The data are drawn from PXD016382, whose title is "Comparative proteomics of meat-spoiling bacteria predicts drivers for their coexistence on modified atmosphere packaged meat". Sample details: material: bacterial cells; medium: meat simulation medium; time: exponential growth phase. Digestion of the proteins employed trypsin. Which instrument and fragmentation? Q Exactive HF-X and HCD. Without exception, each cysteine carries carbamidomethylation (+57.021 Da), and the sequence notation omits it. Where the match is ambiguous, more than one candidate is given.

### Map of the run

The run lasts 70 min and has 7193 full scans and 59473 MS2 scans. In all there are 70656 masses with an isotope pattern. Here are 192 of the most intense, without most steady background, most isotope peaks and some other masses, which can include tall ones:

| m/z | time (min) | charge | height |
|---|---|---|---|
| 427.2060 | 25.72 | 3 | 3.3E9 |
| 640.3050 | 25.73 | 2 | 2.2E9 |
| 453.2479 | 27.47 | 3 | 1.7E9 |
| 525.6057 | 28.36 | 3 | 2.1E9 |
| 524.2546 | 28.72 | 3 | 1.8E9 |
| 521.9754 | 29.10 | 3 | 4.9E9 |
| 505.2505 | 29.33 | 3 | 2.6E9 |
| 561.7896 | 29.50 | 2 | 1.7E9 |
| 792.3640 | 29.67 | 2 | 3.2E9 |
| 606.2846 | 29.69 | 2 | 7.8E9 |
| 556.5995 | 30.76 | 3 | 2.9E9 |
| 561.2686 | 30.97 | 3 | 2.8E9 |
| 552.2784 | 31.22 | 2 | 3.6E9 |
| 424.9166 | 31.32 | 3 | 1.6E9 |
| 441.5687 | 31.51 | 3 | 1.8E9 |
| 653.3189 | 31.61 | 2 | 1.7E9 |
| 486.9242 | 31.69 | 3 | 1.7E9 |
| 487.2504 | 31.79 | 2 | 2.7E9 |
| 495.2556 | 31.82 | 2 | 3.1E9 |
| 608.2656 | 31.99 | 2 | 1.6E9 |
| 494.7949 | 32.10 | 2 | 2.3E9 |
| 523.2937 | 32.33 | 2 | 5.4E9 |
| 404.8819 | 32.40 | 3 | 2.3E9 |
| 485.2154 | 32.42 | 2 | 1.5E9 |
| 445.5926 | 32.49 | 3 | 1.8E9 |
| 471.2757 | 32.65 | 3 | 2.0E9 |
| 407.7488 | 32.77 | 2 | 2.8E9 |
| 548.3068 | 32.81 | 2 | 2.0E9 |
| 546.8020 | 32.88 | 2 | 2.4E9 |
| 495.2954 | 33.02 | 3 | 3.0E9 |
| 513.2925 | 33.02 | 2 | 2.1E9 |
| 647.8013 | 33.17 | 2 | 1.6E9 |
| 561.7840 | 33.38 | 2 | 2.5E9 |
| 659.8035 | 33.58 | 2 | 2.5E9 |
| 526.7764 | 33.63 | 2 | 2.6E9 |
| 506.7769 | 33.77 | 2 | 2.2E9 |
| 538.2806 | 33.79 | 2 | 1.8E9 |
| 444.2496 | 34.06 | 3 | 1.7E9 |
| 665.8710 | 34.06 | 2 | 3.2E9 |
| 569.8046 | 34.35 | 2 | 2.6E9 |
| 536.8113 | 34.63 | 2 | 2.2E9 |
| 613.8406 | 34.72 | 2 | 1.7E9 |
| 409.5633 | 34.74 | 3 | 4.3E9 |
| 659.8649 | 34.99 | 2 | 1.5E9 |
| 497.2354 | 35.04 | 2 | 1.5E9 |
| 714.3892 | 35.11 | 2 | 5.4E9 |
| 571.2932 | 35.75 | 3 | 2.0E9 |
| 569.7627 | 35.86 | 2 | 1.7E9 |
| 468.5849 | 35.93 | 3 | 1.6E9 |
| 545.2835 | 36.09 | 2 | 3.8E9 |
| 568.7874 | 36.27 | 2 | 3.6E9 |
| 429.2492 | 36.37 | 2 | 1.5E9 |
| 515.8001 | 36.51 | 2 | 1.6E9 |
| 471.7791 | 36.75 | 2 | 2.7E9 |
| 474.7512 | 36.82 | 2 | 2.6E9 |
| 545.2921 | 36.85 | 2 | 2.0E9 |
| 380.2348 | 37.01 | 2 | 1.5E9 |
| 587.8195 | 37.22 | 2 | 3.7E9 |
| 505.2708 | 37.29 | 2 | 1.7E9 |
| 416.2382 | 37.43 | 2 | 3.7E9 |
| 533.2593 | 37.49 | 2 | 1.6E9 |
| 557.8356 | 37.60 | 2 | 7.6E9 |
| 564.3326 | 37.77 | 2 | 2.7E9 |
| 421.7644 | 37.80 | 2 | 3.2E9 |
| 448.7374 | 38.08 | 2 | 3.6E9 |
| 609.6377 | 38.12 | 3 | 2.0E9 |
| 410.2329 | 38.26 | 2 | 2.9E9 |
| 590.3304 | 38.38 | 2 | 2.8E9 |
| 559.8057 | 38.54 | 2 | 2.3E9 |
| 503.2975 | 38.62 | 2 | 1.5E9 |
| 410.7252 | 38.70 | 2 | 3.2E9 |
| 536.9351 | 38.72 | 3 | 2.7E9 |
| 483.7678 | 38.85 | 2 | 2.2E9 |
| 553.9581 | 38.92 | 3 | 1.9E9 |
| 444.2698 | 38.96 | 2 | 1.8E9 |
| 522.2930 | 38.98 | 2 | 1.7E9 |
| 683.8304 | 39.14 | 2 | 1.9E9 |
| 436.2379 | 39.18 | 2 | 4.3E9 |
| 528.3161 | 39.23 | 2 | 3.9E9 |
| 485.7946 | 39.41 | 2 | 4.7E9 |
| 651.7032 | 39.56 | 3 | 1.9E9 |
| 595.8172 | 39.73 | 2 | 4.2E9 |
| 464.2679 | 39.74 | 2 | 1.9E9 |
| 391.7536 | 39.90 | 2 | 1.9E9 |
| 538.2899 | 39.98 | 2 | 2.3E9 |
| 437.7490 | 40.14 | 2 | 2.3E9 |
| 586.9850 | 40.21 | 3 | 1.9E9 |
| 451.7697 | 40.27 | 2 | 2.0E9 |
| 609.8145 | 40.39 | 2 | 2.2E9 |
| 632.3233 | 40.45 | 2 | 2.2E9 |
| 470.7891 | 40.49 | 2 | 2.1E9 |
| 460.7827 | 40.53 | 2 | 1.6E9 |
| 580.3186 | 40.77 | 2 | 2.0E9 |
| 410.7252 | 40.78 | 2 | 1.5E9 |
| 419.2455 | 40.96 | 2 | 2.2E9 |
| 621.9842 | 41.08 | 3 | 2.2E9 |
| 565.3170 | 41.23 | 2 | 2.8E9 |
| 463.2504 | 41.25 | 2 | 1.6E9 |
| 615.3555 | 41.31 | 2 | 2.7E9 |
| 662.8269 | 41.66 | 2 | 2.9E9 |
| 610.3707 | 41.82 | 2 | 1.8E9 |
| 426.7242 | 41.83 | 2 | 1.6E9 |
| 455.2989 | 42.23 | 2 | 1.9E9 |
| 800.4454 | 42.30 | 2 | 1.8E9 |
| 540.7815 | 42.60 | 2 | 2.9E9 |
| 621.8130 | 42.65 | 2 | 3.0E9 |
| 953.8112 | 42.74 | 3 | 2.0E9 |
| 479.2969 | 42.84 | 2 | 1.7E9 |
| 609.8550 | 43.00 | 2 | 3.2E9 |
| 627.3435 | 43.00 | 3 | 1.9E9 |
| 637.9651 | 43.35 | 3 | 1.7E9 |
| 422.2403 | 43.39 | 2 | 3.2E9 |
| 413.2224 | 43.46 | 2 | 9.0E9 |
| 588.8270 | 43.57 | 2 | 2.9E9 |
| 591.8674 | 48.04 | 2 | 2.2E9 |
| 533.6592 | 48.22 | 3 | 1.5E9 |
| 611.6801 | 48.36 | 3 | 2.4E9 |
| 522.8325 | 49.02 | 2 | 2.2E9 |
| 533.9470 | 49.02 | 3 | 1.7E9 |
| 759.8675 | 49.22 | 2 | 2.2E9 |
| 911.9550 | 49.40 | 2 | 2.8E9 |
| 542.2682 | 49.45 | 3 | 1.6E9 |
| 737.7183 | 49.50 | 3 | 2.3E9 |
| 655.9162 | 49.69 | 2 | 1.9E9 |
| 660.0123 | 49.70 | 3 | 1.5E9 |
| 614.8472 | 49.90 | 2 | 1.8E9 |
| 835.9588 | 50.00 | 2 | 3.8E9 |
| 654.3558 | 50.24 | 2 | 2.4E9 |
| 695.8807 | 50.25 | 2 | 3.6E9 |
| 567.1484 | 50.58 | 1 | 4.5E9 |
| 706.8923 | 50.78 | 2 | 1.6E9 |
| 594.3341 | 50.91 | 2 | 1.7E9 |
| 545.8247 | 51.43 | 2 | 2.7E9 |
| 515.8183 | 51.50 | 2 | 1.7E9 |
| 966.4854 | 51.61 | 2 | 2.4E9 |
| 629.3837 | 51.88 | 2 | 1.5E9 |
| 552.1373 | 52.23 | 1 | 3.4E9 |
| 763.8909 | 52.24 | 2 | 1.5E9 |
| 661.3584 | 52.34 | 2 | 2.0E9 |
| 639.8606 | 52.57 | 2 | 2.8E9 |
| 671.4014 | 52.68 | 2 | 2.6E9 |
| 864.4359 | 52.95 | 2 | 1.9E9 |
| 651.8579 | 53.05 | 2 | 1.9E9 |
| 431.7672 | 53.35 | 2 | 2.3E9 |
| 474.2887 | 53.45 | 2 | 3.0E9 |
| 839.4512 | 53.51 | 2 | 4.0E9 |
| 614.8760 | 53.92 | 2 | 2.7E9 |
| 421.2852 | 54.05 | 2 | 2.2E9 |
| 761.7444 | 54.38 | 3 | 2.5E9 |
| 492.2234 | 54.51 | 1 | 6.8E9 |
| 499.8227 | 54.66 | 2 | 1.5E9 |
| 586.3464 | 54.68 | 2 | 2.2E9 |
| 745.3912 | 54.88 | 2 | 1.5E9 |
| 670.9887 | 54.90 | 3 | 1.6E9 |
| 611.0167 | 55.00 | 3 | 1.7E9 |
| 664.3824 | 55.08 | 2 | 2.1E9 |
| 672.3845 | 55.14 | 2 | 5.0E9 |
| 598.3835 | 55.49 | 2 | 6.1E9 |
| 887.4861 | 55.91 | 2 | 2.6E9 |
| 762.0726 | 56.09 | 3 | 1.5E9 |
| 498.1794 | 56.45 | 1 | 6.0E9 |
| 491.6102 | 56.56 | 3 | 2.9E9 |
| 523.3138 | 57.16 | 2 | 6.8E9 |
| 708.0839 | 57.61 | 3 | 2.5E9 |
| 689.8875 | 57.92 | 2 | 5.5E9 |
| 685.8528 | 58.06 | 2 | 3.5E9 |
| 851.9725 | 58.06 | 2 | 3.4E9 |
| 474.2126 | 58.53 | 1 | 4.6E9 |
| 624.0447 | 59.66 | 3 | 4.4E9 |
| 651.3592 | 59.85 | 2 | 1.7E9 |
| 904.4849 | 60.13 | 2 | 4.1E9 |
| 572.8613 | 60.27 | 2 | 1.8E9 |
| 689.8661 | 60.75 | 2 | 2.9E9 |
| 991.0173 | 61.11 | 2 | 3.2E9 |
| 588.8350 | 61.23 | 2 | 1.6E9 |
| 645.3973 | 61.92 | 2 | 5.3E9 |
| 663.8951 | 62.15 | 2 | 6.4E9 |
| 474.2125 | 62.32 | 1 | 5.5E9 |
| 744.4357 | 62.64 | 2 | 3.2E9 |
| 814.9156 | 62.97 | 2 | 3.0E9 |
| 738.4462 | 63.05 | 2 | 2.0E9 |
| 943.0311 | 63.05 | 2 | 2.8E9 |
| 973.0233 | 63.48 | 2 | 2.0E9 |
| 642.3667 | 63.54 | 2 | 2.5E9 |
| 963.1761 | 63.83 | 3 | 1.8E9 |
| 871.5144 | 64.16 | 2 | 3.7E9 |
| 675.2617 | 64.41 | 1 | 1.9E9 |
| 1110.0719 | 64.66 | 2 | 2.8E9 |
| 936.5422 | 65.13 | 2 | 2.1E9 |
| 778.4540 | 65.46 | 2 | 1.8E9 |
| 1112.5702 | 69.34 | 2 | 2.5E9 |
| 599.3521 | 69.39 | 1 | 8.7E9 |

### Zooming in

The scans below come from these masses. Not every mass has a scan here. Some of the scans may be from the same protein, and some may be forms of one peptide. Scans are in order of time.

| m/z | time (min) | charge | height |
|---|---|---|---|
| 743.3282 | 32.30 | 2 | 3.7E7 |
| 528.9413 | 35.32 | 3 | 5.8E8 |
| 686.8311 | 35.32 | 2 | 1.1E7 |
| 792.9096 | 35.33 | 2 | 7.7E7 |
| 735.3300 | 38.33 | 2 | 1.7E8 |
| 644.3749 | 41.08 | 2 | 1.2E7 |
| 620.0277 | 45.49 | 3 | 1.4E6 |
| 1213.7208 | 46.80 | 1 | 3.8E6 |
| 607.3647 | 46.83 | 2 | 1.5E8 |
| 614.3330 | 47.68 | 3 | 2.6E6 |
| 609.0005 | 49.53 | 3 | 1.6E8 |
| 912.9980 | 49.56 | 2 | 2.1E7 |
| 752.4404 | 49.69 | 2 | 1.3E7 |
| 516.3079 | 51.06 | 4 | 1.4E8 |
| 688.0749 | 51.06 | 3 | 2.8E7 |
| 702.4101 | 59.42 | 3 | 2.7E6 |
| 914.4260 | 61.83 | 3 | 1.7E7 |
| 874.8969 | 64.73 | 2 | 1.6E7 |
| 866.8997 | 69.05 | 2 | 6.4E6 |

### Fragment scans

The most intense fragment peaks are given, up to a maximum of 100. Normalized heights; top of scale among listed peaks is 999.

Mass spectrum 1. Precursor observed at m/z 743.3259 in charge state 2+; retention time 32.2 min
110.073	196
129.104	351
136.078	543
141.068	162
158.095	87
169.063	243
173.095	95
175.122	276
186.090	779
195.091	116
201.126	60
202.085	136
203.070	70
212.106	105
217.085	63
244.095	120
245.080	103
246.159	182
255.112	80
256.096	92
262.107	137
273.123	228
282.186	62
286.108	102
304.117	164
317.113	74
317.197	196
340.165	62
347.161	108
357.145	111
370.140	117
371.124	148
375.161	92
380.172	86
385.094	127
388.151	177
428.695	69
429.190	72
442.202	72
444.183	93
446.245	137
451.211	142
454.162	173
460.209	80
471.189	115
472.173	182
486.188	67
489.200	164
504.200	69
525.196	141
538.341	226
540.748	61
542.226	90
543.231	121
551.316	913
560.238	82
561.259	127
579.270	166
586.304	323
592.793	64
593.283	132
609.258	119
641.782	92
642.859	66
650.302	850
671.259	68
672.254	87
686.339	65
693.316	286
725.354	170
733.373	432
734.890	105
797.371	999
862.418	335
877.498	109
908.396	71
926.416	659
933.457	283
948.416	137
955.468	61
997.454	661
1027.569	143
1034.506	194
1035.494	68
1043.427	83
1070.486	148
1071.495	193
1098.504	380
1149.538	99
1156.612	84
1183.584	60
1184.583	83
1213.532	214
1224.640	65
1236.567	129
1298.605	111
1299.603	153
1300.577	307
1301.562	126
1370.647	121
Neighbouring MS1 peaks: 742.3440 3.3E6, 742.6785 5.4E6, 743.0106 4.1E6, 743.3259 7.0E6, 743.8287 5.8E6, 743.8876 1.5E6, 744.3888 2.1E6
Labelled peaks: 175.122 [y1 +R], 246.159 [y2 +A], 317.197 [y3 +A], 446.245 [y4 +E], 593.283 [y5 +M(ox)], 650.302 [y6 +G], 797.371 [y7 +F], 926.416 [y8 +E], 997.454 [y9 +A], 1098.504 [y10 +T], 1213.532 [y11 +D], 1300.577 [y12 +S], 186.090 [b2 +AN], 273.123 [b3 +S], 388.151 [b4 +D], 489.200 [b5 +T], 560.238 [b6 +A], 586.304 [y6-CH4SO], 733.373 [y7-CH4SO], 862.418 [y8-CH4SO], 933.457 [y9-CH4SO], 1034.506 [y10-CH4SO], 540.748 [y10-H2O^2], 1149.538 [y11-CH4SO], 1236.567 [y12-CH4SO], 641.782 [y12-H2O^2], 169.063 [b2-NH3], 255.112 [b3-H2O], 256.096 [b3-NH3], 370.140 [b4-H2O], 371.124 [b4-NH3], 471.189 [b5-H2O], 472.173 [b5-NH3], 542.226 [b6-H2O], 672.254 [b7-NH3], 158.095 [a2], 173.095 [int(TA)], 202.085 [int(NS)], 203.070 [int(SD)], 217.085 [int(DT)], 286.108 [int(SDT-H2O)], 304.117 [int(SDT)], 317.113 [int(NSD)]
Match: ANSDTAEFGM(ox)EAAR
Chance of being right: 99%
Also possible: n/a
Protein: NADH:ubiquinone reductase (non-electrogenic) (CKN69_03465, A0A2R7ZTK3)

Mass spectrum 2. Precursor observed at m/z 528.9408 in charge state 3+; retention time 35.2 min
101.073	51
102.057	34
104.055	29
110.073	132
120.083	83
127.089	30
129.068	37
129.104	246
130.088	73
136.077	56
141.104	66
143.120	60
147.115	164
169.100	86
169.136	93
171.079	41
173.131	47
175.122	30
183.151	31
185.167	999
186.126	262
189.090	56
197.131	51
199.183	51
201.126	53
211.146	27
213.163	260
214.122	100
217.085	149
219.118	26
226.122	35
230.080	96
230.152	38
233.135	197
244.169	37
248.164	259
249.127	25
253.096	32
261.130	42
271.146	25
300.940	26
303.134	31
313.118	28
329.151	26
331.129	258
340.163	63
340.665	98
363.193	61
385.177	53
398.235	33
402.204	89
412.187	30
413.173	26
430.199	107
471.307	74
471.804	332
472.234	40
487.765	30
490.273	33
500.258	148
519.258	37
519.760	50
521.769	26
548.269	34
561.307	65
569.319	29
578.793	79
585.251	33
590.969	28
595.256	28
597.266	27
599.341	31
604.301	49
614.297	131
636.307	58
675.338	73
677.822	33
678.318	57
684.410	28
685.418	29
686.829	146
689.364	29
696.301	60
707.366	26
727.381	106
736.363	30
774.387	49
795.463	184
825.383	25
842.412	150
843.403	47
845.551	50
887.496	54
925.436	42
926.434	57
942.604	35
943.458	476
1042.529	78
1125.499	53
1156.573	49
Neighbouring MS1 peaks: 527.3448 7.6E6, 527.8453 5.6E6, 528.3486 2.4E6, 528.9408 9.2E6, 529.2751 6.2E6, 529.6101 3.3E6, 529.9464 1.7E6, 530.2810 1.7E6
Labelled peaks: 147.115 [y1 +K], 248.164 [y2 +T], 363.193 [y3 +D], 500.258 [y4 +H], 614.297 [y5 +N], 727.381 [y6 +I], 842.412 [y7 +D], 943.458 [y8 +T], 472.234 [y8^2], 1042.529 [y9 +V], 521.769 [y9^2], 1156.573 [y10 +N], 578.793 [y10^2], 636.307 [y11^2 +D], 686.829 [y12^2 +T], 736.363 [y13^2 +V], 213.163 [b2 +LV], 129.104 [y1-H2O], 130.088 [y1-NH3], 230.152 [y2-H2O], 597.266 [y5-NH3], 825.383 [y7-NH3], 926.434 [y8-NH3], 677.822 [y12-H2O^2], 678.318 [y12-NH3^2], 185.167 [a2], 173.131 [int(VT-CO)], 186.126 [int(NV-CO)], 189.090 [int(TD-CO)], 201.126 [int(VT)], 214.122 [int(NV)], 217.085 [int(TD)], 230.080 [int(DN)], 253.096 [int(HD)], 313.118 [int(TDN-H2O)], 329.151 [int(DNV)], 331.129 [int(TDN)], 430.199 [int(VTDN)], 110.073 [Imm-H]
Match: LVTDNVTDINHDTK
Chance of being right: 99%
Also possible: n/a
Protein: NADH:ubiquinone reductase (non-electrogenic) (CKN69_03465, A0A2R7ZTK3)
Likely also present: M(ox)TAQHILVADEAAAK, charge 3, m/z 528.95; its peaks: 585.251 [b5], 604.301 [y6], 675.338 [y7], 887.496 [y9]

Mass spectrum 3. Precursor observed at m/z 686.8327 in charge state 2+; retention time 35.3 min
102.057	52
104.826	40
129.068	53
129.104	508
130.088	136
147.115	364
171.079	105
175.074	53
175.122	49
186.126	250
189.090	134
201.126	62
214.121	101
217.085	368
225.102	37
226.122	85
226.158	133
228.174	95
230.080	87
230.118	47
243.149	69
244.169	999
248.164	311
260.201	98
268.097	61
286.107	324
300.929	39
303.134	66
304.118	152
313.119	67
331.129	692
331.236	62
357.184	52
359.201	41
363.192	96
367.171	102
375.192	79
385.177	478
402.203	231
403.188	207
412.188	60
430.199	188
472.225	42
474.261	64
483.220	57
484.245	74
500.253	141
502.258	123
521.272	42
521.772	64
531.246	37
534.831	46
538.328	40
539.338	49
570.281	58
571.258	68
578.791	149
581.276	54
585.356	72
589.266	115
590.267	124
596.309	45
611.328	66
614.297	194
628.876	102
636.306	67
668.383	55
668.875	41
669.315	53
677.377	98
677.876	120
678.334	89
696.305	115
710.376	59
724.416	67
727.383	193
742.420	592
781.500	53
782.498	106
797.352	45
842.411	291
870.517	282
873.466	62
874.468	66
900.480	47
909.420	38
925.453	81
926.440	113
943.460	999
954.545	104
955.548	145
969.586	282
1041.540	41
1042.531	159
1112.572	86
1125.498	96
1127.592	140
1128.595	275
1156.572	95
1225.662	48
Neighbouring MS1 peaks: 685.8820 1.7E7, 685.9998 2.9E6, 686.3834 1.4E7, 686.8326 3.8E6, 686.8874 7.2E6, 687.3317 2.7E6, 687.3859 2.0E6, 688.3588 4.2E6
Compared with scan 2, the neutral mass is about 212.15 Da lighter. The two peak together, so the shorter may have broken off the longer in the ion source. Recurring here: that scan's y6, y7, y8, y9, y9^2, y10, y10^2 and y11^2.
Labelled peaks: 147.115 [y1 +K], 248.164 [y2 +T], 363.192 [y3 +D], 500.253 [y4 +H], 614.297 [y5 +N], 727.383 [y6 +I], 842.411 [y7 +D], 943.460 [y8 +T], 1042.531 [y9 +V], 521.772 [y9^2], 1156.572 [y10 +N], 578.791 [y10^2], 636.306 [y11^2 +D], 217.085 [b2 +TD], 331.129 [b3 +N], 430.199 [b4 +V], 531.246 [b5 +T], 1125.498 [b10], 129.104 [y1-H2O], 130.088 [y1-NH3], 925.453 [y8-H2O], 926.440 [y8-NH3], 570.281 [y10-NH3^2], 313.119 [b3-H2O], 412.188 [b4-H2O], 189.090 [a2], 303.134 [a3], 402.203 [a4]
Match: TDNVTDINHDTK
Chance of being right: 99%
Also possible: n/a
Protein: NADH:ubiquinone reductase (non-electrogenic) (CKN69_03465, A0A2R7ZTK3)

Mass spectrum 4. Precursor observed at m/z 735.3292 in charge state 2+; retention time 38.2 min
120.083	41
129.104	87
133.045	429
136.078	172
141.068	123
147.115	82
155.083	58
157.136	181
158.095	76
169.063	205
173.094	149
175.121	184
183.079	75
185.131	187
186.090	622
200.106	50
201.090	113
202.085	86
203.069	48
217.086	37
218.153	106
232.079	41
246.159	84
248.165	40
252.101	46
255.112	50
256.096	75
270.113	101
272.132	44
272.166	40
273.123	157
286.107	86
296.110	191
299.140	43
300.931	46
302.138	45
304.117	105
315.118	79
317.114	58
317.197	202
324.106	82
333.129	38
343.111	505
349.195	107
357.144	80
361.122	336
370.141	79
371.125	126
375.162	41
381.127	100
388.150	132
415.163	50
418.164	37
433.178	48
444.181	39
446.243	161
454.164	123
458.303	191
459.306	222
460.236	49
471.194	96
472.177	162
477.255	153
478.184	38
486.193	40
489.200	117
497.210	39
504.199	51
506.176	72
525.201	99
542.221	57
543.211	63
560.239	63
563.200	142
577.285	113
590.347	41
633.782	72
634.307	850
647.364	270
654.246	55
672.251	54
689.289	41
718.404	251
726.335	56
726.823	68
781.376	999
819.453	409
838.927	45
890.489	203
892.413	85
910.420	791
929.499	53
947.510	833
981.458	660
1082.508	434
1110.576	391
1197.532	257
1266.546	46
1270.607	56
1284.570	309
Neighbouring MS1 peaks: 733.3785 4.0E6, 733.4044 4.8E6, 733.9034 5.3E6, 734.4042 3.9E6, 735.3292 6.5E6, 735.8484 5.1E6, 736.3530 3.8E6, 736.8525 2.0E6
Compared with scan 1, the neutral mass is about 15.99 Da lighter. Shared peaks include scan 1's b3, b4, b5, b6, y1, y2, y3 and y4. Moved by the same mass: scan 1's y5 to 577.285, y6 to 634.307, y7 to 781.376, y8 to 910.420, y9 to 981.458.
Labelled peaks: 175.121 [y1 +R], 246.159 [y2 +A], 317.197 [y3 +A], 446.243 [y4 +E], 577.285 [y5 +M], 634.307 [y6 +G], 781.376 [y7 +F], 910.420 [y8 +E], 981.458 [y9 +A], 1082.508 [y10 +T], 1197.532 [y11 +D], 1284.570 [y12 +S], 186.090 [b2 +AN], 273.123 [b3 +S], 388.150 [b4 +D], 489.200 [b5 +T], 560.239 [b6 +A], 689.289 [b7 +E], 892.413 [y8-H2O], 633.782 [y12-H2O^2], 169.063 [b2-NH3], 255.112 [b3-H2O], 256.096 [b3-NH3], 370.141 [b4-H2O], 371.125 [b4-NH3], 471.194 [b5-H2O], 472.177 [b5-NH3], 543.211 [b6-NH3], 672.251 [b7-NH3], 158.095 [a2], 155.083 [int(TA-H2O)], 173.094 [int(TA)], 202.085 [int(NS)], 203.069 [int(SD)], 217.086 [int(DT)], 286.107 [int(SDT-H2O)], 302.138 [int(TAE)], 304.117 [int(SDT)], 317.114 [int(NSD)], 418.164 [int(NSDT)], 120.083 [Imm-F]
Match: ANSDTAEFGMEAAR
Chance of being right: 99%
Also possible: n/a
Protein: NADH:ubiquinone reductase (non-electrogenic) (CKN69_03465, A0A2R7ZTK3)
Likely also present: EACYGATAGIQMAK, charge 2, m/z 735.85; its peaks: 147.115 [y1], 201.090 [b2], 218.153 [y2], 349.195 [y3], 361.122 [b3], 477.255 [y4], 647.364 [y6], 718.404 [y7], 819.453 [y8], 890.489 [y9], 947.510 [y10], 1110.576 [y11], 1270.607 [y12]

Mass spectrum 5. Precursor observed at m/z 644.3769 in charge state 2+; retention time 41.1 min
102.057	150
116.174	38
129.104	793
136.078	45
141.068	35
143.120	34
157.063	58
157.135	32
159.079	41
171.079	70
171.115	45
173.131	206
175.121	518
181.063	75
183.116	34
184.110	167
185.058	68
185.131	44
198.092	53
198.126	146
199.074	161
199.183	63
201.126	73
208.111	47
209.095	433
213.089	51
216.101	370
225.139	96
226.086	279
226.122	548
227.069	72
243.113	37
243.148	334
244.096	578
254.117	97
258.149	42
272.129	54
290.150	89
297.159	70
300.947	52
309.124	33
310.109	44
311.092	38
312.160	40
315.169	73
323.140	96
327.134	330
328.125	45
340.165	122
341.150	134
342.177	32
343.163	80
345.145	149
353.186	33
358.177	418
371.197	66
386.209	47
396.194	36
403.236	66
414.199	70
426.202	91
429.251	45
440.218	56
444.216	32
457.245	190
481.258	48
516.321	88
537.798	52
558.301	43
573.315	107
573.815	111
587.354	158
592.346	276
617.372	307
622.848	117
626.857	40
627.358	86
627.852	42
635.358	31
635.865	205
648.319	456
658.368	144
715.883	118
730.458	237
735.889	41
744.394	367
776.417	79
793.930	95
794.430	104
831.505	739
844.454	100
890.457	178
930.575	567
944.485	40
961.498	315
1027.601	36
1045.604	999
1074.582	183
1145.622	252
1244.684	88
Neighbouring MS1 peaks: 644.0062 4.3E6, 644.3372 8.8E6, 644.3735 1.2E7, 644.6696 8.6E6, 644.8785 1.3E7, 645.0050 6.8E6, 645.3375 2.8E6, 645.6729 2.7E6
Labelled peaks: 175.121 [y1 +R], 290.150 [y2 +D], 403.236 [y3 +I], 516.321 [y4 +L], 617.372 [y5 +T], 730.458 [y6 +I], 831.505 [y7 +T], 930.575 [y8 +V], 1045.604 [y9 +D], 587.354 [y10^2 +K], 243.148 [b2 +NK], 358.177 [b3 +D], 457.245 [b4 +V], 558.301 [b5 +T], 386.209 [y3-NH3], 1027.601 [y9-H2O], 225.139 [b2-H2O], 226.122 [b2-NH3], 340.165 [b3-H2O], 341.150 [b3-NH3], 440.218 [b4-NH3], 429.251 [a4], 635.865 [p-NH3^2]
Match: NKDVTITLIDR
Chance of being right: 99%
Also possible: n/a
Protein: NADH:ubiquinone reductase (non-electrogenic) (CKN69_03465, A0A2R7ZTK3)

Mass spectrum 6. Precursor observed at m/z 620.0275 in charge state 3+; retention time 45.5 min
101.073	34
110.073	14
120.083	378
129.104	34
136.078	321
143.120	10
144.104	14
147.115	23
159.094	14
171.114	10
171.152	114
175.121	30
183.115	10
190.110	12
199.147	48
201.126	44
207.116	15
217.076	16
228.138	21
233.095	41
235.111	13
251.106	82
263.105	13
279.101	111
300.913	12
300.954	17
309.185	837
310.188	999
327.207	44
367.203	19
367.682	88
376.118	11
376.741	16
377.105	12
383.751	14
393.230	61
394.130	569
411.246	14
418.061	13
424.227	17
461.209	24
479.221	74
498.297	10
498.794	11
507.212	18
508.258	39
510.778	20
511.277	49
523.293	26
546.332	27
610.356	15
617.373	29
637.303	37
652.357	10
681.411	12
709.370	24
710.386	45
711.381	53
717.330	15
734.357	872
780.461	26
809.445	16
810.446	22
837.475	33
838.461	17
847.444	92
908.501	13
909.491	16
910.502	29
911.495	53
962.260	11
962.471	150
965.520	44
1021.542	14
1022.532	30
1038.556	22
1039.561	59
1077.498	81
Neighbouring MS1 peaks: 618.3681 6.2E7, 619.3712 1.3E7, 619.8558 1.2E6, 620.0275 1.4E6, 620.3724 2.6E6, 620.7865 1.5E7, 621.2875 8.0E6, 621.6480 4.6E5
Labelled peaks: 147.115 [y1 +K], 546.332 [y6], 617.373 [y7 +A], 309.185 [y7^2], 837.475 [y9 +GY], 908.501 [y10 +A], 965.520 [y11 +G], 681.411 [b6], 780.461 [b7 +V], 129.104 [y1-H2O], 327.207 [a3], 228.138 [int(AGV)], 136.078 [Imm-Y]
Match: PEKNIVVIGAGYAGVAATK
Chance of being right: 90%
Also possible: n/a
Protein: NADH:ubiquinone reductase (non-electrogenic) (CKN69_03465, A0A2R7ZTK3)
Likely also present: YDDLPEDAFR, charge 2, m/z 620.79; its peaks: 175.121 [y1], 279.101 [b2], 393.230 [y3], 394.130 [b3], 507.212 [b4], 508.258 [y4], 637.303 [y5], 734.357 [y6], 847.444 [y7], 962.471 [y8], 1077.498 [y9]

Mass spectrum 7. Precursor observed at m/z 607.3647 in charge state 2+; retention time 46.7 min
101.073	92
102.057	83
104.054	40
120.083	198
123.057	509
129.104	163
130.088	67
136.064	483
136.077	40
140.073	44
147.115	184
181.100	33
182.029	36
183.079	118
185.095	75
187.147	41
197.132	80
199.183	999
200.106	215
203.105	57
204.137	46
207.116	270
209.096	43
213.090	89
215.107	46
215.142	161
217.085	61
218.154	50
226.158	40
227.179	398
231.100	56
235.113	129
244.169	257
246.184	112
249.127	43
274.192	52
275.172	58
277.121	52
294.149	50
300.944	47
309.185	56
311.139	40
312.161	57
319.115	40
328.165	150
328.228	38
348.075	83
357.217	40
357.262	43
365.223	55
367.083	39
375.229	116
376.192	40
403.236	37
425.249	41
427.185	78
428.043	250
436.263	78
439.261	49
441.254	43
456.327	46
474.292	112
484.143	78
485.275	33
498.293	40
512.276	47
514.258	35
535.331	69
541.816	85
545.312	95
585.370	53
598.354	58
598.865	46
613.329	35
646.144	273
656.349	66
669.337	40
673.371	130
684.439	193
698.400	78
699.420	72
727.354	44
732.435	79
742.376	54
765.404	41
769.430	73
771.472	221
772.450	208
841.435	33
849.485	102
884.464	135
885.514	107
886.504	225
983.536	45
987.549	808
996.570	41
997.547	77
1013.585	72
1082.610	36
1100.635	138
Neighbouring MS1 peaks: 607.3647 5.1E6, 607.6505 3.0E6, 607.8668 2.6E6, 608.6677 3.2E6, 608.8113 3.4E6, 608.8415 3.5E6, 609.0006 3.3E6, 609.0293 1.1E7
Labelled peaks: 147.115 [y1 +K], 246.184 [y2 +V], 375.229 [y3 +E], 684.439 [y6 +PIV], 771.472 [y7 +S], 886.504 [y8 +D], 987.549 [y9 +T], 1100.635 [y10 +L], 227.179 [b2 +IL], 328.228 [b3 +T], 129.104 [y1-H2O], 130.088 [y1-NH3], 357.217 [y3-H2O], 485.275 [y9-H2O^2], 541.816 [y10-H2O^2], 425.249 [b4-H2O], 512.276 [b5-H2O], 199.183 [a2], 598.354 [p-H2O^2], 439.261 [int(PIVE)], 102.057 [Imm-E]
Match: ILTDSPIVEVK
Chance of being right: 99%
Also possible: n/a
Protein: NADH:ubiquinone reductase (non-electrogenic) (CKN69_03465, A0A2R7ZTK3)

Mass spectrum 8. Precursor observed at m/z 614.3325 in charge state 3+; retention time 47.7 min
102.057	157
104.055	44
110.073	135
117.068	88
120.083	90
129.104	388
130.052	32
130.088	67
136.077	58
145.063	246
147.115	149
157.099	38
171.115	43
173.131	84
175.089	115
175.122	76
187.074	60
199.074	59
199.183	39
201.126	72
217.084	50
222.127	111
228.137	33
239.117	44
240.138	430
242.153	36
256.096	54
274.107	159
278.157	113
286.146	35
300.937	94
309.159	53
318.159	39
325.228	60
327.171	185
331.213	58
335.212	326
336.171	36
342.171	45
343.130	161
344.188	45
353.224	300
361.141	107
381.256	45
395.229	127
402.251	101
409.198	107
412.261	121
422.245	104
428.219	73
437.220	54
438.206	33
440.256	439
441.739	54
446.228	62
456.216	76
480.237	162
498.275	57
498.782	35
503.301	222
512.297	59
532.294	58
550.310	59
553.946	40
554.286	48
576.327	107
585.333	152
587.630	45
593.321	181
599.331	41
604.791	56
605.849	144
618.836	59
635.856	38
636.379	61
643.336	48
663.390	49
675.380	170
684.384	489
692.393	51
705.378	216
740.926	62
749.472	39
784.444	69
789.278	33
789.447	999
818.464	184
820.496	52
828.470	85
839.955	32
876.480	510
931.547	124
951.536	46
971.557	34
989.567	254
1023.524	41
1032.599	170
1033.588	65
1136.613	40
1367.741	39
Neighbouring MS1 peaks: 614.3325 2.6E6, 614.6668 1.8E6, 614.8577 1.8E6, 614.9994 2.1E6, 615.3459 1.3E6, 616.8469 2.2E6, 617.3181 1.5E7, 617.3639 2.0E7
Labelled peaks: 175.122 [y1 +R], 331.213 [y3 +GV], 402.251 [y4 +A], 503.301 [y5 +T], 705.378 [y6 +W(ox)], 818.464 [y7 +I], 931.547 [y8 +L], 1032.599 [y9 +T], 585.333 [y10^2 +H], 635.856 [y11^2 +T], 684.384 [y12^2 +P], 740.926 [y13^2 +I], 784.444 [y14^2 +S], 145.063 [b2 +SG], 274.107 [b3 +E], 361.141 [b4 +S], 1023.524 [b10], 1136.613 [b11 +I], 344.188 [y6-H2O^2], 576.327 [y10-H2O^2], 675.380 [y12-H2O^2], 839.955 [y15-H2O^2], 256.096 [b3-H2O], 343.130 [b4-H2O], 456.216 [b5-H2O], 117.068 [a2], 228.137 [int(AGV)], 318.159 [int(PTH-H2O)], 336.171 [int(PTH)], 437.220 [int(PTHT)], 663.390 [int(PTHTLI)], 102.057 [Imm-E], 110.073 [Imm-H]
Match: SGESIPTHTLIW(ox)TAGVR
Chance of being right: 90%
Also possible: n/a
Protein: NADH:ubiquinone reductase (non-electrogenic) (CKN69_03465, A0A2R7ZTK3)

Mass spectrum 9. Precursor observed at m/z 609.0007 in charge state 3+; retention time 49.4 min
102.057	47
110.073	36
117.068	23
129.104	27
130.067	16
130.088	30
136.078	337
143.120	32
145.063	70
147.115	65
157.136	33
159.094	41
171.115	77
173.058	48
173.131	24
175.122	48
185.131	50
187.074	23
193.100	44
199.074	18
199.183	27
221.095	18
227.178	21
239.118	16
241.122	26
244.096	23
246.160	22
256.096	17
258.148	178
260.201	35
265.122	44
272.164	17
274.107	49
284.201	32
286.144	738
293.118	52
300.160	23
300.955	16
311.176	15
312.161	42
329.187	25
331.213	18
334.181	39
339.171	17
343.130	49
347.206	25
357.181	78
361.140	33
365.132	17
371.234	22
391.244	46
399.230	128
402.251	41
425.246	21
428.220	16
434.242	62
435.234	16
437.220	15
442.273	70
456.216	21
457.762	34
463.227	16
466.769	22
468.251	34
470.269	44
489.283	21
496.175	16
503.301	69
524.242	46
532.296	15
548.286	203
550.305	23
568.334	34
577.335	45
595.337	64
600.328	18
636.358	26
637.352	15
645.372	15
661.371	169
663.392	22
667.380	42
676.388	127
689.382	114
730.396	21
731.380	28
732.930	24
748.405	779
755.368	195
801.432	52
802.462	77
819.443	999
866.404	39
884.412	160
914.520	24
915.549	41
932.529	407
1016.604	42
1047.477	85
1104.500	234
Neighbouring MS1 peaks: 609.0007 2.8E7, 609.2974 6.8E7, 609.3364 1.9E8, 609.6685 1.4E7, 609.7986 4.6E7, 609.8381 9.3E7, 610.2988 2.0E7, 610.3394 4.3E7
Relative to scan 8, this peptide measures about 16.00 Da lighter. The peaks in common include scan 8's b2, b3, b4, y1, y3, y4 and y5. Shifted by that mass, divided by the ion's charge: that scan's y6 to 689.382, y7 to 802.462, y8 to 915.549, y9 to 1016.604, y10^2 to 577.335.
Labelled peaks: 175.122 [y1 +R], 331.213 [y3 +GV], 402.251 [y4 +A], 503.301 [y5 +T], 689.382 [y6 +W], 802.462 [y7 +I], 915.549 [y8 +L], 1016.604 [y9 +T], 577.335 [y10^2 +H], 676.388 [y12^2 +PT], 732.930 [y13^2 +I], 145.063 [b2 +SG], 274.107 [b3 +E], 361.140 [b4 +S], 568.334 [y10-H2O^2], 667.380 [y12-H2O^2], 256.096 [b3-H2O], 343.130 [b4-H2O], 456.216 [b5-H2O], 117.068 [a2], 102.057 [Imm-E], 110.073 [Imm-H], 159.094 [Imm-W]
Match: SGESIPTHTLIWTAGVR
Chance of being right: 90%
Also possible: n/a
Protein: NADH:ubiquinone reductase (non-electrogenic) (CKN69_03465, A0A2R7ZTK3)
Likely also present: LGYECGFMIK, charge 2, m/z 609.30; its peaks: 147.115 [y1], 171.115 [b2], 260.201 [y2], 334.181 [b3], 391.244 [y3], 463.227 [b4], 595.337 [y5], 755.368 [y6], 884.412 [y7], 1047.477 [y8], 1104.500 [y9]

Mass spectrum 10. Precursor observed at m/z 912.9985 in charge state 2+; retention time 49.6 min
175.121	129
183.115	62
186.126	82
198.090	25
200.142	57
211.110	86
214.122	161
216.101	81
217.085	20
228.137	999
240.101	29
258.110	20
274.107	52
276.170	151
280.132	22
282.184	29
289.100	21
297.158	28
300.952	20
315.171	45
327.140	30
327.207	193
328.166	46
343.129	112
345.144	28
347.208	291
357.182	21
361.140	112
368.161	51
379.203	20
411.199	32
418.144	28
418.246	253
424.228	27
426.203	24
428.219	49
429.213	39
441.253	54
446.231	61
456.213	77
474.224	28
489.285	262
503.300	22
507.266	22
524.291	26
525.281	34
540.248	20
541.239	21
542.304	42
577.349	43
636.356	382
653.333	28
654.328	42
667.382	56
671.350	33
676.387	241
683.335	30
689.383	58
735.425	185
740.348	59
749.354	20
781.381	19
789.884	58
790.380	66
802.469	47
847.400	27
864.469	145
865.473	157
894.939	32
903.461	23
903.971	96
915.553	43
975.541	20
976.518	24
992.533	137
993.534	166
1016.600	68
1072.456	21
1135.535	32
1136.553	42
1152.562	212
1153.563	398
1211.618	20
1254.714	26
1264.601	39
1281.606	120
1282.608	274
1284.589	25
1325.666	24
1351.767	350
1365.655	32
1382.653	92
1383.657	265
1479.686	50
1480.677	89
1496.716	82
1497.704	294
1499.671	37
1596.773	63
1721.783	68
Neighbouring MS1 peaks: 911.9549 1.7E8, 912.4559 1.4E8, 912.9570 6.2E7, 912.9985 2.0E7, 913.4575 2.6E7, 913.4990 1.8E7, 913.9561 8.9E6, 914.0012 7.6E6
Same neutral mass as scan 9, in a different charge state and at about the same time. Shared peaks include that scan's b4, y1, y5, y6, y7, y8, y9 and y12^2.
Labelled peaks: 175.121 [y1 +R], 503.300 [y5], 689.383 [y6 +W], 802.469 [y7 +I], 915.553 [y8 +L], 1016.600 [y9 +T], 1254.714 [y11 +TH], 1351.767 [y12 +P], 676.387 [y12^2], 274.107 [b3 +SGE], 361.140 [b4 +S], 474.224 [b5 +I], 667.382 [y12-H2O^2], 343.129 [b4-H2O], 456.213 [b5-H2O], 446.231 [a5]
Match: SGESIPTHTLIWTAGVR
Chance of being right: 99%
Also possible: n/a
Protein: NADH:ubiquinone reductase (non-electrogenic) (CKN69_03465, A0A2R7ZTK3)
Likely also present: INVNTECQEVFAAATR, charge 2, m/z 911.95; its peaks: 228.137 [b2], 276.170 [y2], 327.207 [b3], 347.208 [y3], 418.246 [y4], 441.253 [b4], 489.285 [y5], 542.304 [b5], 636.356 [y6], 735.425 [y7], 864.469 [y8], 992.533 [y9], 1152.562 [y10], 1281.606 [y11], 1382.653 [y12]

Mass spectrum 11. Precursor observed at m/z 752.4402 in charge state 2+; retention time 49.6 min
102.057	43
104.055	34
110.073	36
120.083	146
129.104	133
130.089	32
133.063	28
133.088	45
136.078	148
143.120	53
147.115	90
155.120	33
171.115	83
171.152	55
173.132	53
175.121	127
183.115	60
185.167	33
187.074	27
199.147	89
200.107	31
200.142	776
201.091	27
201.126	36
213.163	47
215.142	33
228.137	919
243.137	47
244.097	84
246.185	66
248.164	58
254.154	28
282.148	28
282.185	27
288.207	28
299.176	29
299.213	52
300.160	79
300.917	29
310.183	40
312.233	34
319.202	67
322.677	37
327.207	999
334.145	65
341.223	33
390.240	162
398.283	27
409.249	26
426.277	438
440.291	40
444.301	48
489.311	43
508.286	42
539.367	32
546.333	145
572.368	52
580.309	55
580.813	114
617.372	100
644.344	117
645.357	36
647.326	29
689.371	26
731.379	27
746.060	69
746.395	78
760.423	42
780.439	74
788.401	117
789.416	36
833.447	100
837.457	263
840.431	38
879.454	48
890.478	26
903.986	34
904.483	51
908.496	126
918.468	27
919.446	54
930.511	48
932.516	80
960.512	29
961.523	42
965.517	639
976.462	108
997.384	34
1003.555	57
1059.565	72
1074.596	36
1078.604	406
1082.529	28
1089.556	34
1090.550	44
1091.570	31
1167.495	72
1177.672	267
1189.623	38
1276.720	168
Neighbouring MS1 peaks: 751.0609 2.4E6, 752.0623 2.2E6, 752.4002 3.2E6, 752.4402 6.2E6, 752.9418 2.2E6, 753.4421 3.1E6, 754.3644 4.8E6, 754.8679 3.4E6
Relative to scan 6, the neutral mass is about 354.19 Da lighter. The peaks in common include scan 6's y1, y6, y7, y9, y10 and y11. Moved by the same mass: scan 6's b6 to 327.207 (b3 here), b7 to 426.277 (b4 here).
Labelled peaks: 147.115 [y1 +K], 248.164 [y2 +T], 319.202 [y3 +A], 390.240 [y4 +A], 489.311 [y5 +V], 546.333 [y6 +G], 617.372 [y7 +A], 780.439 [y8 +Y], 837.457 [y9 +G], 908.496 [y10 +A], 965.517 [y11 +G], 1078.604 [y12 +I], 1177.672 [y13 +V], 228.137 [b2 +NI], 327.207 [b3 +V], 426.277 [b4 +V], 539.367 [b5 +I], 129.104 [y1-H2O], 130.089 [y1-NH3], 890.478 [y10-H2O], 310.183 [b3-NH3], 409.249 [b4-NH3], 200.142 [a2], 299.213 [a3], 398.283 [a4], 143.120 [int(IG-CO)], 171.115 [int(IG)], 171.152 [int(VV-CO)], 185.167 [int(IV-CO)], 199.147 [int(VV)], 213.163 [int(IV)], 299.176 [int(IGAG)], 312.233 [int(IVV)], 341.223 [int(VIGA)], 136.078 [Imm-Y]
Match: NIVVIGAGYAGVAATK
Chance of being right: 99%
Also possible: n/a
Protein: NADH:ubiquinone reductase (non-electrogenic) (CKN69_03465, A0A2R7ZTK3)
Likely also present: YEMSHSDFIGIGMGSPGTVDR, charge 3, m/z 752.68; its peaks: 175.121 [y1], 644.344 [y6], 731.379 [y7], 788.401 [y8], 919.446 [y9], 976.462 [y10], 997.384 [b8], 1089.556 [y11], 1167.495 [b10]

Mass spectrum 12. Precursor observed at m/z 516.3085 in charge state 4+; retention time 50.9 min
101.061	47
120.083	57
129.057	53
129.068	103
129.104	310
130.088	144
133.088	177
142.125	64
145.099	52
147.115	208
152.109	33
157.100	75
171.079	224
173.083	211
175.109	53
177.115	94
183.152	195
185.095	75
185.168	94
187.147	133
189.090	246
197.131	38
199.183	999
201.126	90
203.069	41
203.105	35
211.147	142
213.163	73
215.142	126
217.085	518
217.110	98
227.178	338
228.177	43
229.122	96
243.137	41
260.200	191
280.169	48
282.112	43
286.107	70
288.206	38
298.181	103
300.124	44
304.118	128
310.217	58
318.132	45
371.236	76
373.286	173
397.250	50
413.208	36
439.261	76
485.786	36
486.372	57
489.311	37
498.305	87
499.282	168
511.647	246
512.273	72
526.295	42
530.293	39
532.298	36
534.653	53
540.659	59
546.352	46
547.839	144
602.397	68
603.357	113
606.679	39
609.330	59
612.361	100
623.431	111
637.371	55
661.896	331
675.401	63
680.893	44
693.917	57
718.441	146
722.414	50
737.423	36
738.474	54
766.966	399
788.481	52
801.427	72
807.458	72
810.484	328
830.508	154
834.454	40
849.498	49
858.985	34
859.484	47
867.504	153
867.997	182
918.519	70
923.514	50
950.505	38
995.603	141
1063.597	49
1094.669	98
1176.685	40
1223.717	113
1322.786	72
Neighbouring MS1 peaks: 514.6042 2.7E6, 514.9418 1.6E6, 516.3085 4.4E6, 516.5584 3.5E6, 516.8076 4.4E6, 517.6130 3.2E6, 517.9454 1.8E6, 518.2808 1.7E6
Against scan 7, the neutral mass is about 848.49 Da heavier. Recurring here: that scan's b2 and y1. Moved by the same mass: scan 7's y2 to 1094.669 (y9 here), y3 to 1223.717 (y10 here).
Labelled peaks: 147.115 [y1 +K], 260.200 [y2 +L], 373.286 [y3 +L], 187.147 [y3^2], 486.372 [y4 +I], 623.431 [y5 +H], 867.504 [y7 +ED], 995.603 [y8 +K], 498.305 [y8^2], 1094.669 [y9 +V], 547.839 [y9^2], 1223.717 [y10 +E], 612.361 [y10^2], 1322.786 [y11 +V], 661.896 [y11^2], 718.441 [y12^2 +I], 766.966 [y13^2 +P], 511.647 [y13^3], 810.484 [y14^2 +S], 540.659 [y14^3], 867.997 [y15^2 +D], 918.519 [y16^2 +T], 227.178 [b2 +IL], 530.293 [b5 +TDS], 129.104 [y1-H2O], 130.088 [y1-NH3], 849.498 [y7-H2O], 603.357 [y10-H2O^2], 858.985 [y15-H2O^2], 859.484 [y15-NH3^2], 310.217 [b3-H2O], 609.330 [b6-H2O], 722.414 [b7-H2O], 199.183 [a2], 157.100 [int(SP-CO)], 183.152 [int(PI-CO)], 185.095 [int(SP)], 185.168 [int(IV-CO)], 189.090 [int(TD-CO)], 197.131 [int(LT-H2O)], 201.126 [int(VE-CO)], 203.069 [int(DS)], 211.147 [int(PI)], 213.163 [int(IV)], 215.142 [int(LT)], 217.085 [int(TD)], 229.122 [int(VE)], 280.169 [int(SPI-H2O)], 282.112 [int(DSP-H2O)], 286.107 [int(TDS-H2O)], 298.181 [int(SPI)], 300.124 [int(DSP)], 304.118 [int(TDS)], 397.250 [int(SPIV)], 413.208 [int(DSPI)], 439.261 [int(PIVE)]
Match: ILTDSPIVEVKEDHILLK
Chance of being right: 99%
Also possible: n/a
Protein: NADH:ubiquinone reductase (non-electrogenic) (CKN69_03465, A0A2R7ZTK3)
Likely also present: TTDILATLGK, charge 2, m/z 516.81; its peaks: 203.105 [b2], 318.132 [b3], 489.311 [y5], 602.397 [y6], 830.508 [y8]

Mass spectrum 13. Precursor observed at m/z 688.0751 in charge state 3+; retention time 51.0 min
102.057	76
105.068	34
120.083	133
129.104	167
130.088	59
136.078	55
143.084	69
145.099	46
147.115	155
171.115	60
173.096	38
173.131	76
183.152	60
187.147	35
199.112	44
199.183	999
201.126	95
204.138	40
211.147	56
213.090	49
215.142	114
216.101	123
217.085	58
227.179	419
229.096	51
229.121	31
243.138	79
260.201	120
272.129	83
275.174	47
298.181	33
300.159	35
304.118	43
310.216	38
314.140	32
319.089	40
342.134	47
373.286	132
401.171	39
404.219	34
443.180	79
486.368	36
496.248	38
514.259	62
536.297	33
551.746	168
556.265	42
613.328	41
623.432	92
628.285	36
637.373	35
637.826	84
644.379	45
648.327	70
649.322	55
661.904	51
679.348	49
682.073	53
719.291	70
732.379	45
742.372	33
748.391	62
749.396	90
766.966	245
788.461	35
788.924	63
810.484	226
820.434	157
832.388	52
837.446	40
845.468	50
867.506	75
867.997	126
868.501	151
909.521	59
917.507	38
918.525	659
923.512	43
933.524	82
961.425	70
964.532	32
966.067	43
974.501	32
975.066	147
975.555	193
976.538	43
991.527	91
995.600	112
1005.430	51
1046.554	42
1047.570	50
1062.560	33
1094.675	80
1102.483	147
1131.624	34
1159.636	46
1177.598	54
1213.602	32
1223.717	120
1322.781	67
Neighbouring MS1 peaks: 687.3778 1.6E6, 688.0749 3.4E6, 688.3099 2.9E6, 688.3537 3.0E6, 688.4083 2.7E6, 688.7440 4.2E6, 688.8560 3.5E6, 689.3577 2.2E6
Same neutral mass as scan 12, at another charge and at about the same time. Shared peaks include that scan's y8, y9, y10, y11, y13^2, y14^2, y15^2 and y16^2.
Labelled peaks: 147.115 [y1 +K], 260.201 [y2 +L], 373.286 [y3 +L], 187.147 [y3^2], 486.368 [y4 +I], 623.432 [y5 +H], 867.506 [y7 +ED], 995.600 [y8 +K], 1094.675 [y9 +V], 1223.717 [y10 +E], 1322.781 [y11 +V], 766.966 [y13^2 +PI], 810.484 [y14^2 +S], 867.997 [y15^2 +D], 918.525 [y16^2 +T], 975.066 [y17^2 +L], 227.179 [b2 +IL], 788.924 [b14^2], 845.468 [b15^2 +I], 129.104 [y1-H2O], 130.088 [y1-NH3], 909.521 [y16-H2O^2], 966.067 [y17-H2O^2], 310.216 [b3-H2O], 199.183 [a2], 682.073 [p-H2O^3], 183.152 [int(PI-CO)], 201.126 [int(VE-CO)], 211.147 [int(PI)], 215.142 [int(LT)], 217.085 [int(TD)], 229.121 [int(VE)], 298.181 [int(SPI)], 304.118 [int(TDS)], 401.171 [int(TDSP)], 102.057 [Imm-E], 868.501 [y15^2 isotope]
Match: ILTDSPIVEVKEDHILLK
Chance of being right: 99%
Also possible: n/a
Protein: NADH:ubiquinone reductase (non-electrogenic) (CKN69_03465, A0A2R7ZTK3)

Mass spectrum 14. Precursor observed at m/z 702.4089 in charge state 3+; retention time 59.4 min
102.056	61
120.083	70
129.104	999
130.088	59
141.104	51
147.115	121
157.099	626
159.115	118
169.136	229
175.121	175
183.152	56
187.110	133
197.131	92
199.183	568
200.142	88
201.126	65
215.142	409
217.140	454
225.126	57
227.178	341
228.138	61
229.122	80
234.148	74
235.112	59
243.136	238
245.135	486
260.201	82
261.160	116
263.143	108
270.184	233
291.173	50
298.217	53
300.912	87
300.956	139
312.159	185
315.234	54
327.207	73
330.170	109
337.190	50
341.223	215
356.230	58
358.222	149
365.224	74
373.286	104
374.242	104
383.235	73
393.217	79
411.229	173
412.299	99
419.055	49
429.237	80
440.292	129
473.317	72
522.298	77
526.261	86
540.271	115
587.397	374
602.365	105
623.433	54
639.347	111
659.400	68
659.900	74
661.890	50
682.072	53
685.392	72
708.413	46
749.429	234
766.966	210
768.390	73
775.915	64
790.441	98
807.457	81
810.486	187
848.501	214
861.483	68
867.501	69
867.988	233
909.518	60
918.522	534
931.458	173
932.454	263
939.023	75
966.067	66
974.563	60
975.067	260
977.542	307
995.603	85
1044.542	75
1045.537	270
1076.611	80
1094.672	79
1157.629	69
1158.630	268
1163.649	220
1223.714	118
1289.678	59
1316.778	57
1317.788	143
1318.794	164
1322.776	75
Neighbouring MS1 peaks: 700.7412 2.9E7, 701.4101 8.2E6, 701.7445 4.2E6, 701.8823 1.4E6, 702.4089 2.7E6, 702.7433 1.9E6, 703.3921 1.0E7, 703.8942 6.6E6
Relative to scan 12, this peptide measures about 43.00 Da heavier. Shared peaks include scan 12's y9, y10, y11, y11^2, y13^2, y14^2, y15^2 and y16^2. Moved by the same mass: that scan's b2 to 270.184.
Labelled peaks: 147.115 [y1 +K], 260.201 [y2 +L], 373.286 [y3 +L], 623.433 [y5 +HI], 867.501 [y7 +ED], 995.603 [y8 +K], 1094.672 [y9 +V], 1223.714 [y10 +E], 1322.776 [y11 +V], 661.890 [y11^2], 766.966 [y13^2 +PI], 810.486 [y14^2 +S], 867.988 [y15^2 +D], 918.522 [y16^2 +T], 975.067 [y17^2 +L], 157.099 [b1 +(carb)-I], 270.184 [b2 +L], 130.088 [y1-NH3], 909.518 [y16-H2O^2], 966.067 [y17-H2O^2], 129.104 [a1], 312.159 [int(LTD-H2O)], 330.170 [int(LTD)], 102.056 [Imm-E]
Match: (carb)-ILTDSPIVEVKEDHILLK
Chance of being right: 90%
Also possible: n/a
Protein: NADH:ubiquinone reductase (non-electrogenic) (CKN69_03465, A0A2R7ZTK3)

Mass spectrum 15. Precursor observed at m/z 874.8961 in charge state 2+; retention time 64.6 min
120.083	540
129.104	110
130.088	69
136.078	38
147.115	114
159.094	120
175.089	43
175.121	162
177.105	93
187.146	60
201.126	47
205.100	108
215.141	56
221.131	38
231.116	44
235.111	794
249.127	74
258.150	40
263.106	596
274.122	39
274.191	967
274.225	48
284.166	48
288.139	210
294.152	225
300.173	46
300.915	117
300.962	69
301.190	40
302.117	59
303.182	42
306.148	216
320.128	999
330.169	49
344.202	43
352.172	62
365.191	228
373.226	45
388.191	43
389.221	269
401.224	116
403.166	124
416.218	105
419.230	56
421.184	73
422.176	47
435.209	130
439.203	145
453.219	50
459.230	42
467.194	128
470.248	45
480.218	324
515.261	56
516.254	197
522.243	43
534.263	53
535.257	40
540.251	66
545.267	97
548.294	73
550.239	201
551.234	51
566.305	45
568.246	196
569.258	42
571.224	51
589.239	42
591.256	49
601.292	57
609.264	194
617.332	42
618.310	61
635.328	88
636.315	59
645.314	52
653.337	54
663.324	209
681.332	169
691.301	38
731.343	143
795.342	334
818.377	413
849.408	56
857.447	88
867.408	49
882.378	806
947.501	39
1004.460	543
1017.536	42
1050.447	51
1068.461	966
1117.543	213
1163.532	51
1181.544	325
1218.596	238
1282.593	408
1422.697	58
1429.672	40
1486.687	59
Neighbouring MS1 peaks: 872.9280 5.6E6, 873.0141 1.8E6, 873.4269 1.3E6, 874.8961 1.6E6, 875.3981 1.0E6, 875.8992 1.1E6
Labelled peaks: 147.115 [y1 +K], 294.152 [y2 +M(ox)], 365.191 [y3 +A], 480.218 [y4 +D], 609.264 [y5 +E], 795.342 [y6 +W], 882.378 [y7 +S], 1068.461 [y8 +W], 1181.544 [y9 +L], 1282.593 [y10 +T], 1429.672 [y11 +F], 1486.687 [y12 +G], 263.106 [b2 +DF], 320.128 [b3 +G], 467.194 [b4 +F], 568.246 [b5 +T], 681.332 [b6 +L], 867.408 [b7 +W], 129.104 [y1-H2O], 130.088 [y1-NH3], 301.190 [y3-CH4SO], 416.218 [y4-CH4SO], 545.267 [y5-CH4SO], 591.256 [y5-H2O], 731.343 [y6-CH4SO], 818.377 [y7-CH4SO], 1004.460 [y8-CH4SO], 1050.447 [y8-H2O], 1117.543 [y9-CH4SO], 1163.532 [y9-H2O], 1218.596 [y10-CH4SO], 1422.697 [y12-CH4SO], 302.117 [b3-H2O], 550.239 [b5-H2O], 663.324 [b6-H2O], 849.408 [b7-H2O], 235.111 [a2], 439.203 [a4], 540.251 [a5], 653.337 [a6], 177.105 [int(FG-CO)], 187.146 [int(TL-CO)], 205.100 [int(FG)], 215.141 [int(TL)], 221.131 [int(FT-CO)], 231.116 [int(FT-H2O)], 249.127 [int(FT)], 274.122 [int(WS)], 288.139 [int(GFT-H2O)], 300.173 [int(LW)], 306.148 [int(GFT)], 352.172 [int(FGF)], 401.224 [int(TLW)], 403.166 [int(SWE)], 453.219 [int(FGFT)], 548.294 [int(FTLW)], 120.083 [Imm-F], 159.094 [Imm-W]
Match: DFGFTLWSWEDAM(ox)K
Chance of being right: 99%
Also possible: n/a
Protein: NADH:ubiquinone reductase (non-electrogenic) (CKN69_03465, A0A2R7ZTK3)

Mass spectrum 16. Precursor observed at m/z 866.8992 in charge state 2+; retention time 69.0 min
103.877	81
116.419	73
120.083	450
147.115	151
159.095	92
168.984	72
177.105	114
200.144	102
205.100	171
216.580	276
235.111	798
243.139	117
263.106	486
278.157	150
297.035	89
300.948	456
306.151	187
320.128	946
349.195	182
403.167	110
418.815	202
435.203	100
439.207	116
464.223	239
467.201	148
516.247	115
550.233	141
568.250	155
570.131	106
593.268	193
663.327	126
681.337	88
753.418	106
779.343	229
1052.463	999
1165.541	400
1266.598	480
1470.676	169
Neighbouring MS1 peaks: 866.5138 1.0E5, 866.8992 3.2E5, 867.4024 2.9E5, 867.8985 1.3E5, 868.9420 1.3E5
Against scan 15, the neutral mass is about 15.99 Da lighter. Recurring here: scan 15's b2, b3, b4, b5, b6 and y1. Shifted by that mass: that scan's y2 to 278.157, y3 to 349.195, y4 to 464.223, y5 to 593.268, y6 to 779.343.
Labelled peaks: 147.115 [y1 +K], 278.157 [y2 +M], 349.195 [y3 +A], 464.223 [y4 +D], 593.268 [y5 +E], 779.343 [y6 +W], 1052.463 [y8 +WS], 1165.541 [y9 +L], 1266.598 [y10 +T], 1470.676 [y12 +GF], 263.106 [b2 +DF], 320.128 [b3 +G], 467.201 [b4 +F], 568.250 [b5 +T], 681.337 [b6 +L], 550.233 [b5-H2O], 663.327 [b6-H2O], 235.111 [a2], 177.105 [int(FG-CO)], 205.100 [int(FG)], 306.151 [int(GFT)], 403.167 [int(SWE)], 120.083 [Imm-F], 159.095 [Imm-W]
Match: DFGFTLWSWEDAMK
Chance of being right: 99%
Also possible: n/a
Protein: NADH:ubiquinone reductase (non-electrogenic) (CKN69_03465, A0A2R7ZTK3)

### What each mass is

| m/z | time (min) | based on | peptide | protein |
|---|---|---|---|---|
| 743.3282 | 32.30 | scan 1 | ANSDTAEFGM(ox)EAAR | NADH:ubiquinone reductase (non-electrogenic) (A0A2R7ZTK3) |
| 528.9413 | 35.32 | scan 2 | LVTDNVTDINHDTK | NADH:ubiquinone reductase (non-electrogenic) (A0A2R7ZTK3) |
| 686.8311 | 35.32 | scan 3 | TDNVTDINHDTK | NADH:ubiquinone reductase (non-electrogenic) (A0A2R7ZTK3) |
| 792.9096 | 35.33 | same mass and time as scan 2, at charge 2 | LVTDNVTDINHDTK | NADH:ubiquinone reductase (non-electrogenic) (A0A2R7ZTK3) |
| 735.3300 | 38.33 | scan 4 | ANSDTAEFGMEAAR | NADH:ubiquinone reductase (non-electrogenic) (A0A2R7ZTK3) |
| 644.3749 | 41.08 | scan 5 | NKDVTITLIDR | NADH:ubiquinone reductase (non-electrogenic) (A0A2R7ZTK3) |
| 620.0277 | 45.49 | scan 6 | PEKNIVVIGAGYAGVAATK | NADH:ubiquinone reductase (non-electrogenic) (A0A2R7ZTK3) |
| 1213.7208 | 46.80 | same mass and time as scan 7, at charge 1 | ILTDSPIVEVK | NADH:ubiquinone reductase (non-electrogenic) (A0A2R7ZTK3) |
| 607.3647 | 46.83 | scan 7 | ILTDSPIVEVK | NADH:ubiquinone reductase (non-electrogenic) (A0A2R7ZTK3) |
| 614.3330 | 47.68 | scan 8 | SGESIPTHTLIW(ox)TAGVR | NADH:ubiquinone reductase (non-electrogenic) (A0A2R7ZTK3) |
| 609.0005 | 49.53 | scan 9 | SGESIPTHTLIWTAGVR | NADH:ubiquinone reductase (non-electrogenic) (A0A2R7ZTK3) |
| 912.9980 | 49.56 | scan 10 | SGESIPTHTLIWTAGVR | NADH:ubiquinone reductase (non-electrogenic) (A0A2R7ZTK3) |
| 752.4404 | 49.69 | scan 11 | NIVVIGAGYAGVAATK | NADH:ubiquinone reductase (non-electrogenic) (A0A2R7ZTK3) |
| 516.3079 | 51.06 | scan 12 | ILTDSPIVEVKEDHILLK | NADH:ubiquinone reductase (non-electrogenic) (A0A2R7ZTK3) |
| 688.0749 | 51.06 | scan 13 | ILTDSPIVEVKEDHILLK | NADH:ubiquinone reductase (non-electrogenic) (A0A2R7ZTK3) |
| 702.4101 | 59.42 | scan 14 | (carb)-ILTDSPIVEVKEDHILLK | NADH:ubiquinone reductase (non-electrogenic) (A0A2R7ZTK3) |
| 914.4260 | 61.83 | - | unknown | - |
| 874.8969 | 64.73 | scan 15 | DFGFTLWSWEDAM(ox)K | NADH:ubiquinone reductase (non-electrogenic) (A0A2R7ZTK3) |
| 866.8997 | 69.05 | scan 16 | DFGFTLWSWEDAMK | NADH:ubiquinone reductase (non-electrogenic) (A0A2R7ZTK3) |

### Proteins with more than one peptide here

- Scans 1, 2, 3, 4, 5, 6, 7, 8, 9, 10, 11, 12, 13, 14, 15 and 16: 10 peptides of NADH:ubiquinone reductase (non-electrogenic) (CKN69_03465, A0A2R7ZTK3). These scans cover residues 2-20, 29-39, 78-91, 123-136 and 231-279 of its 623 residues.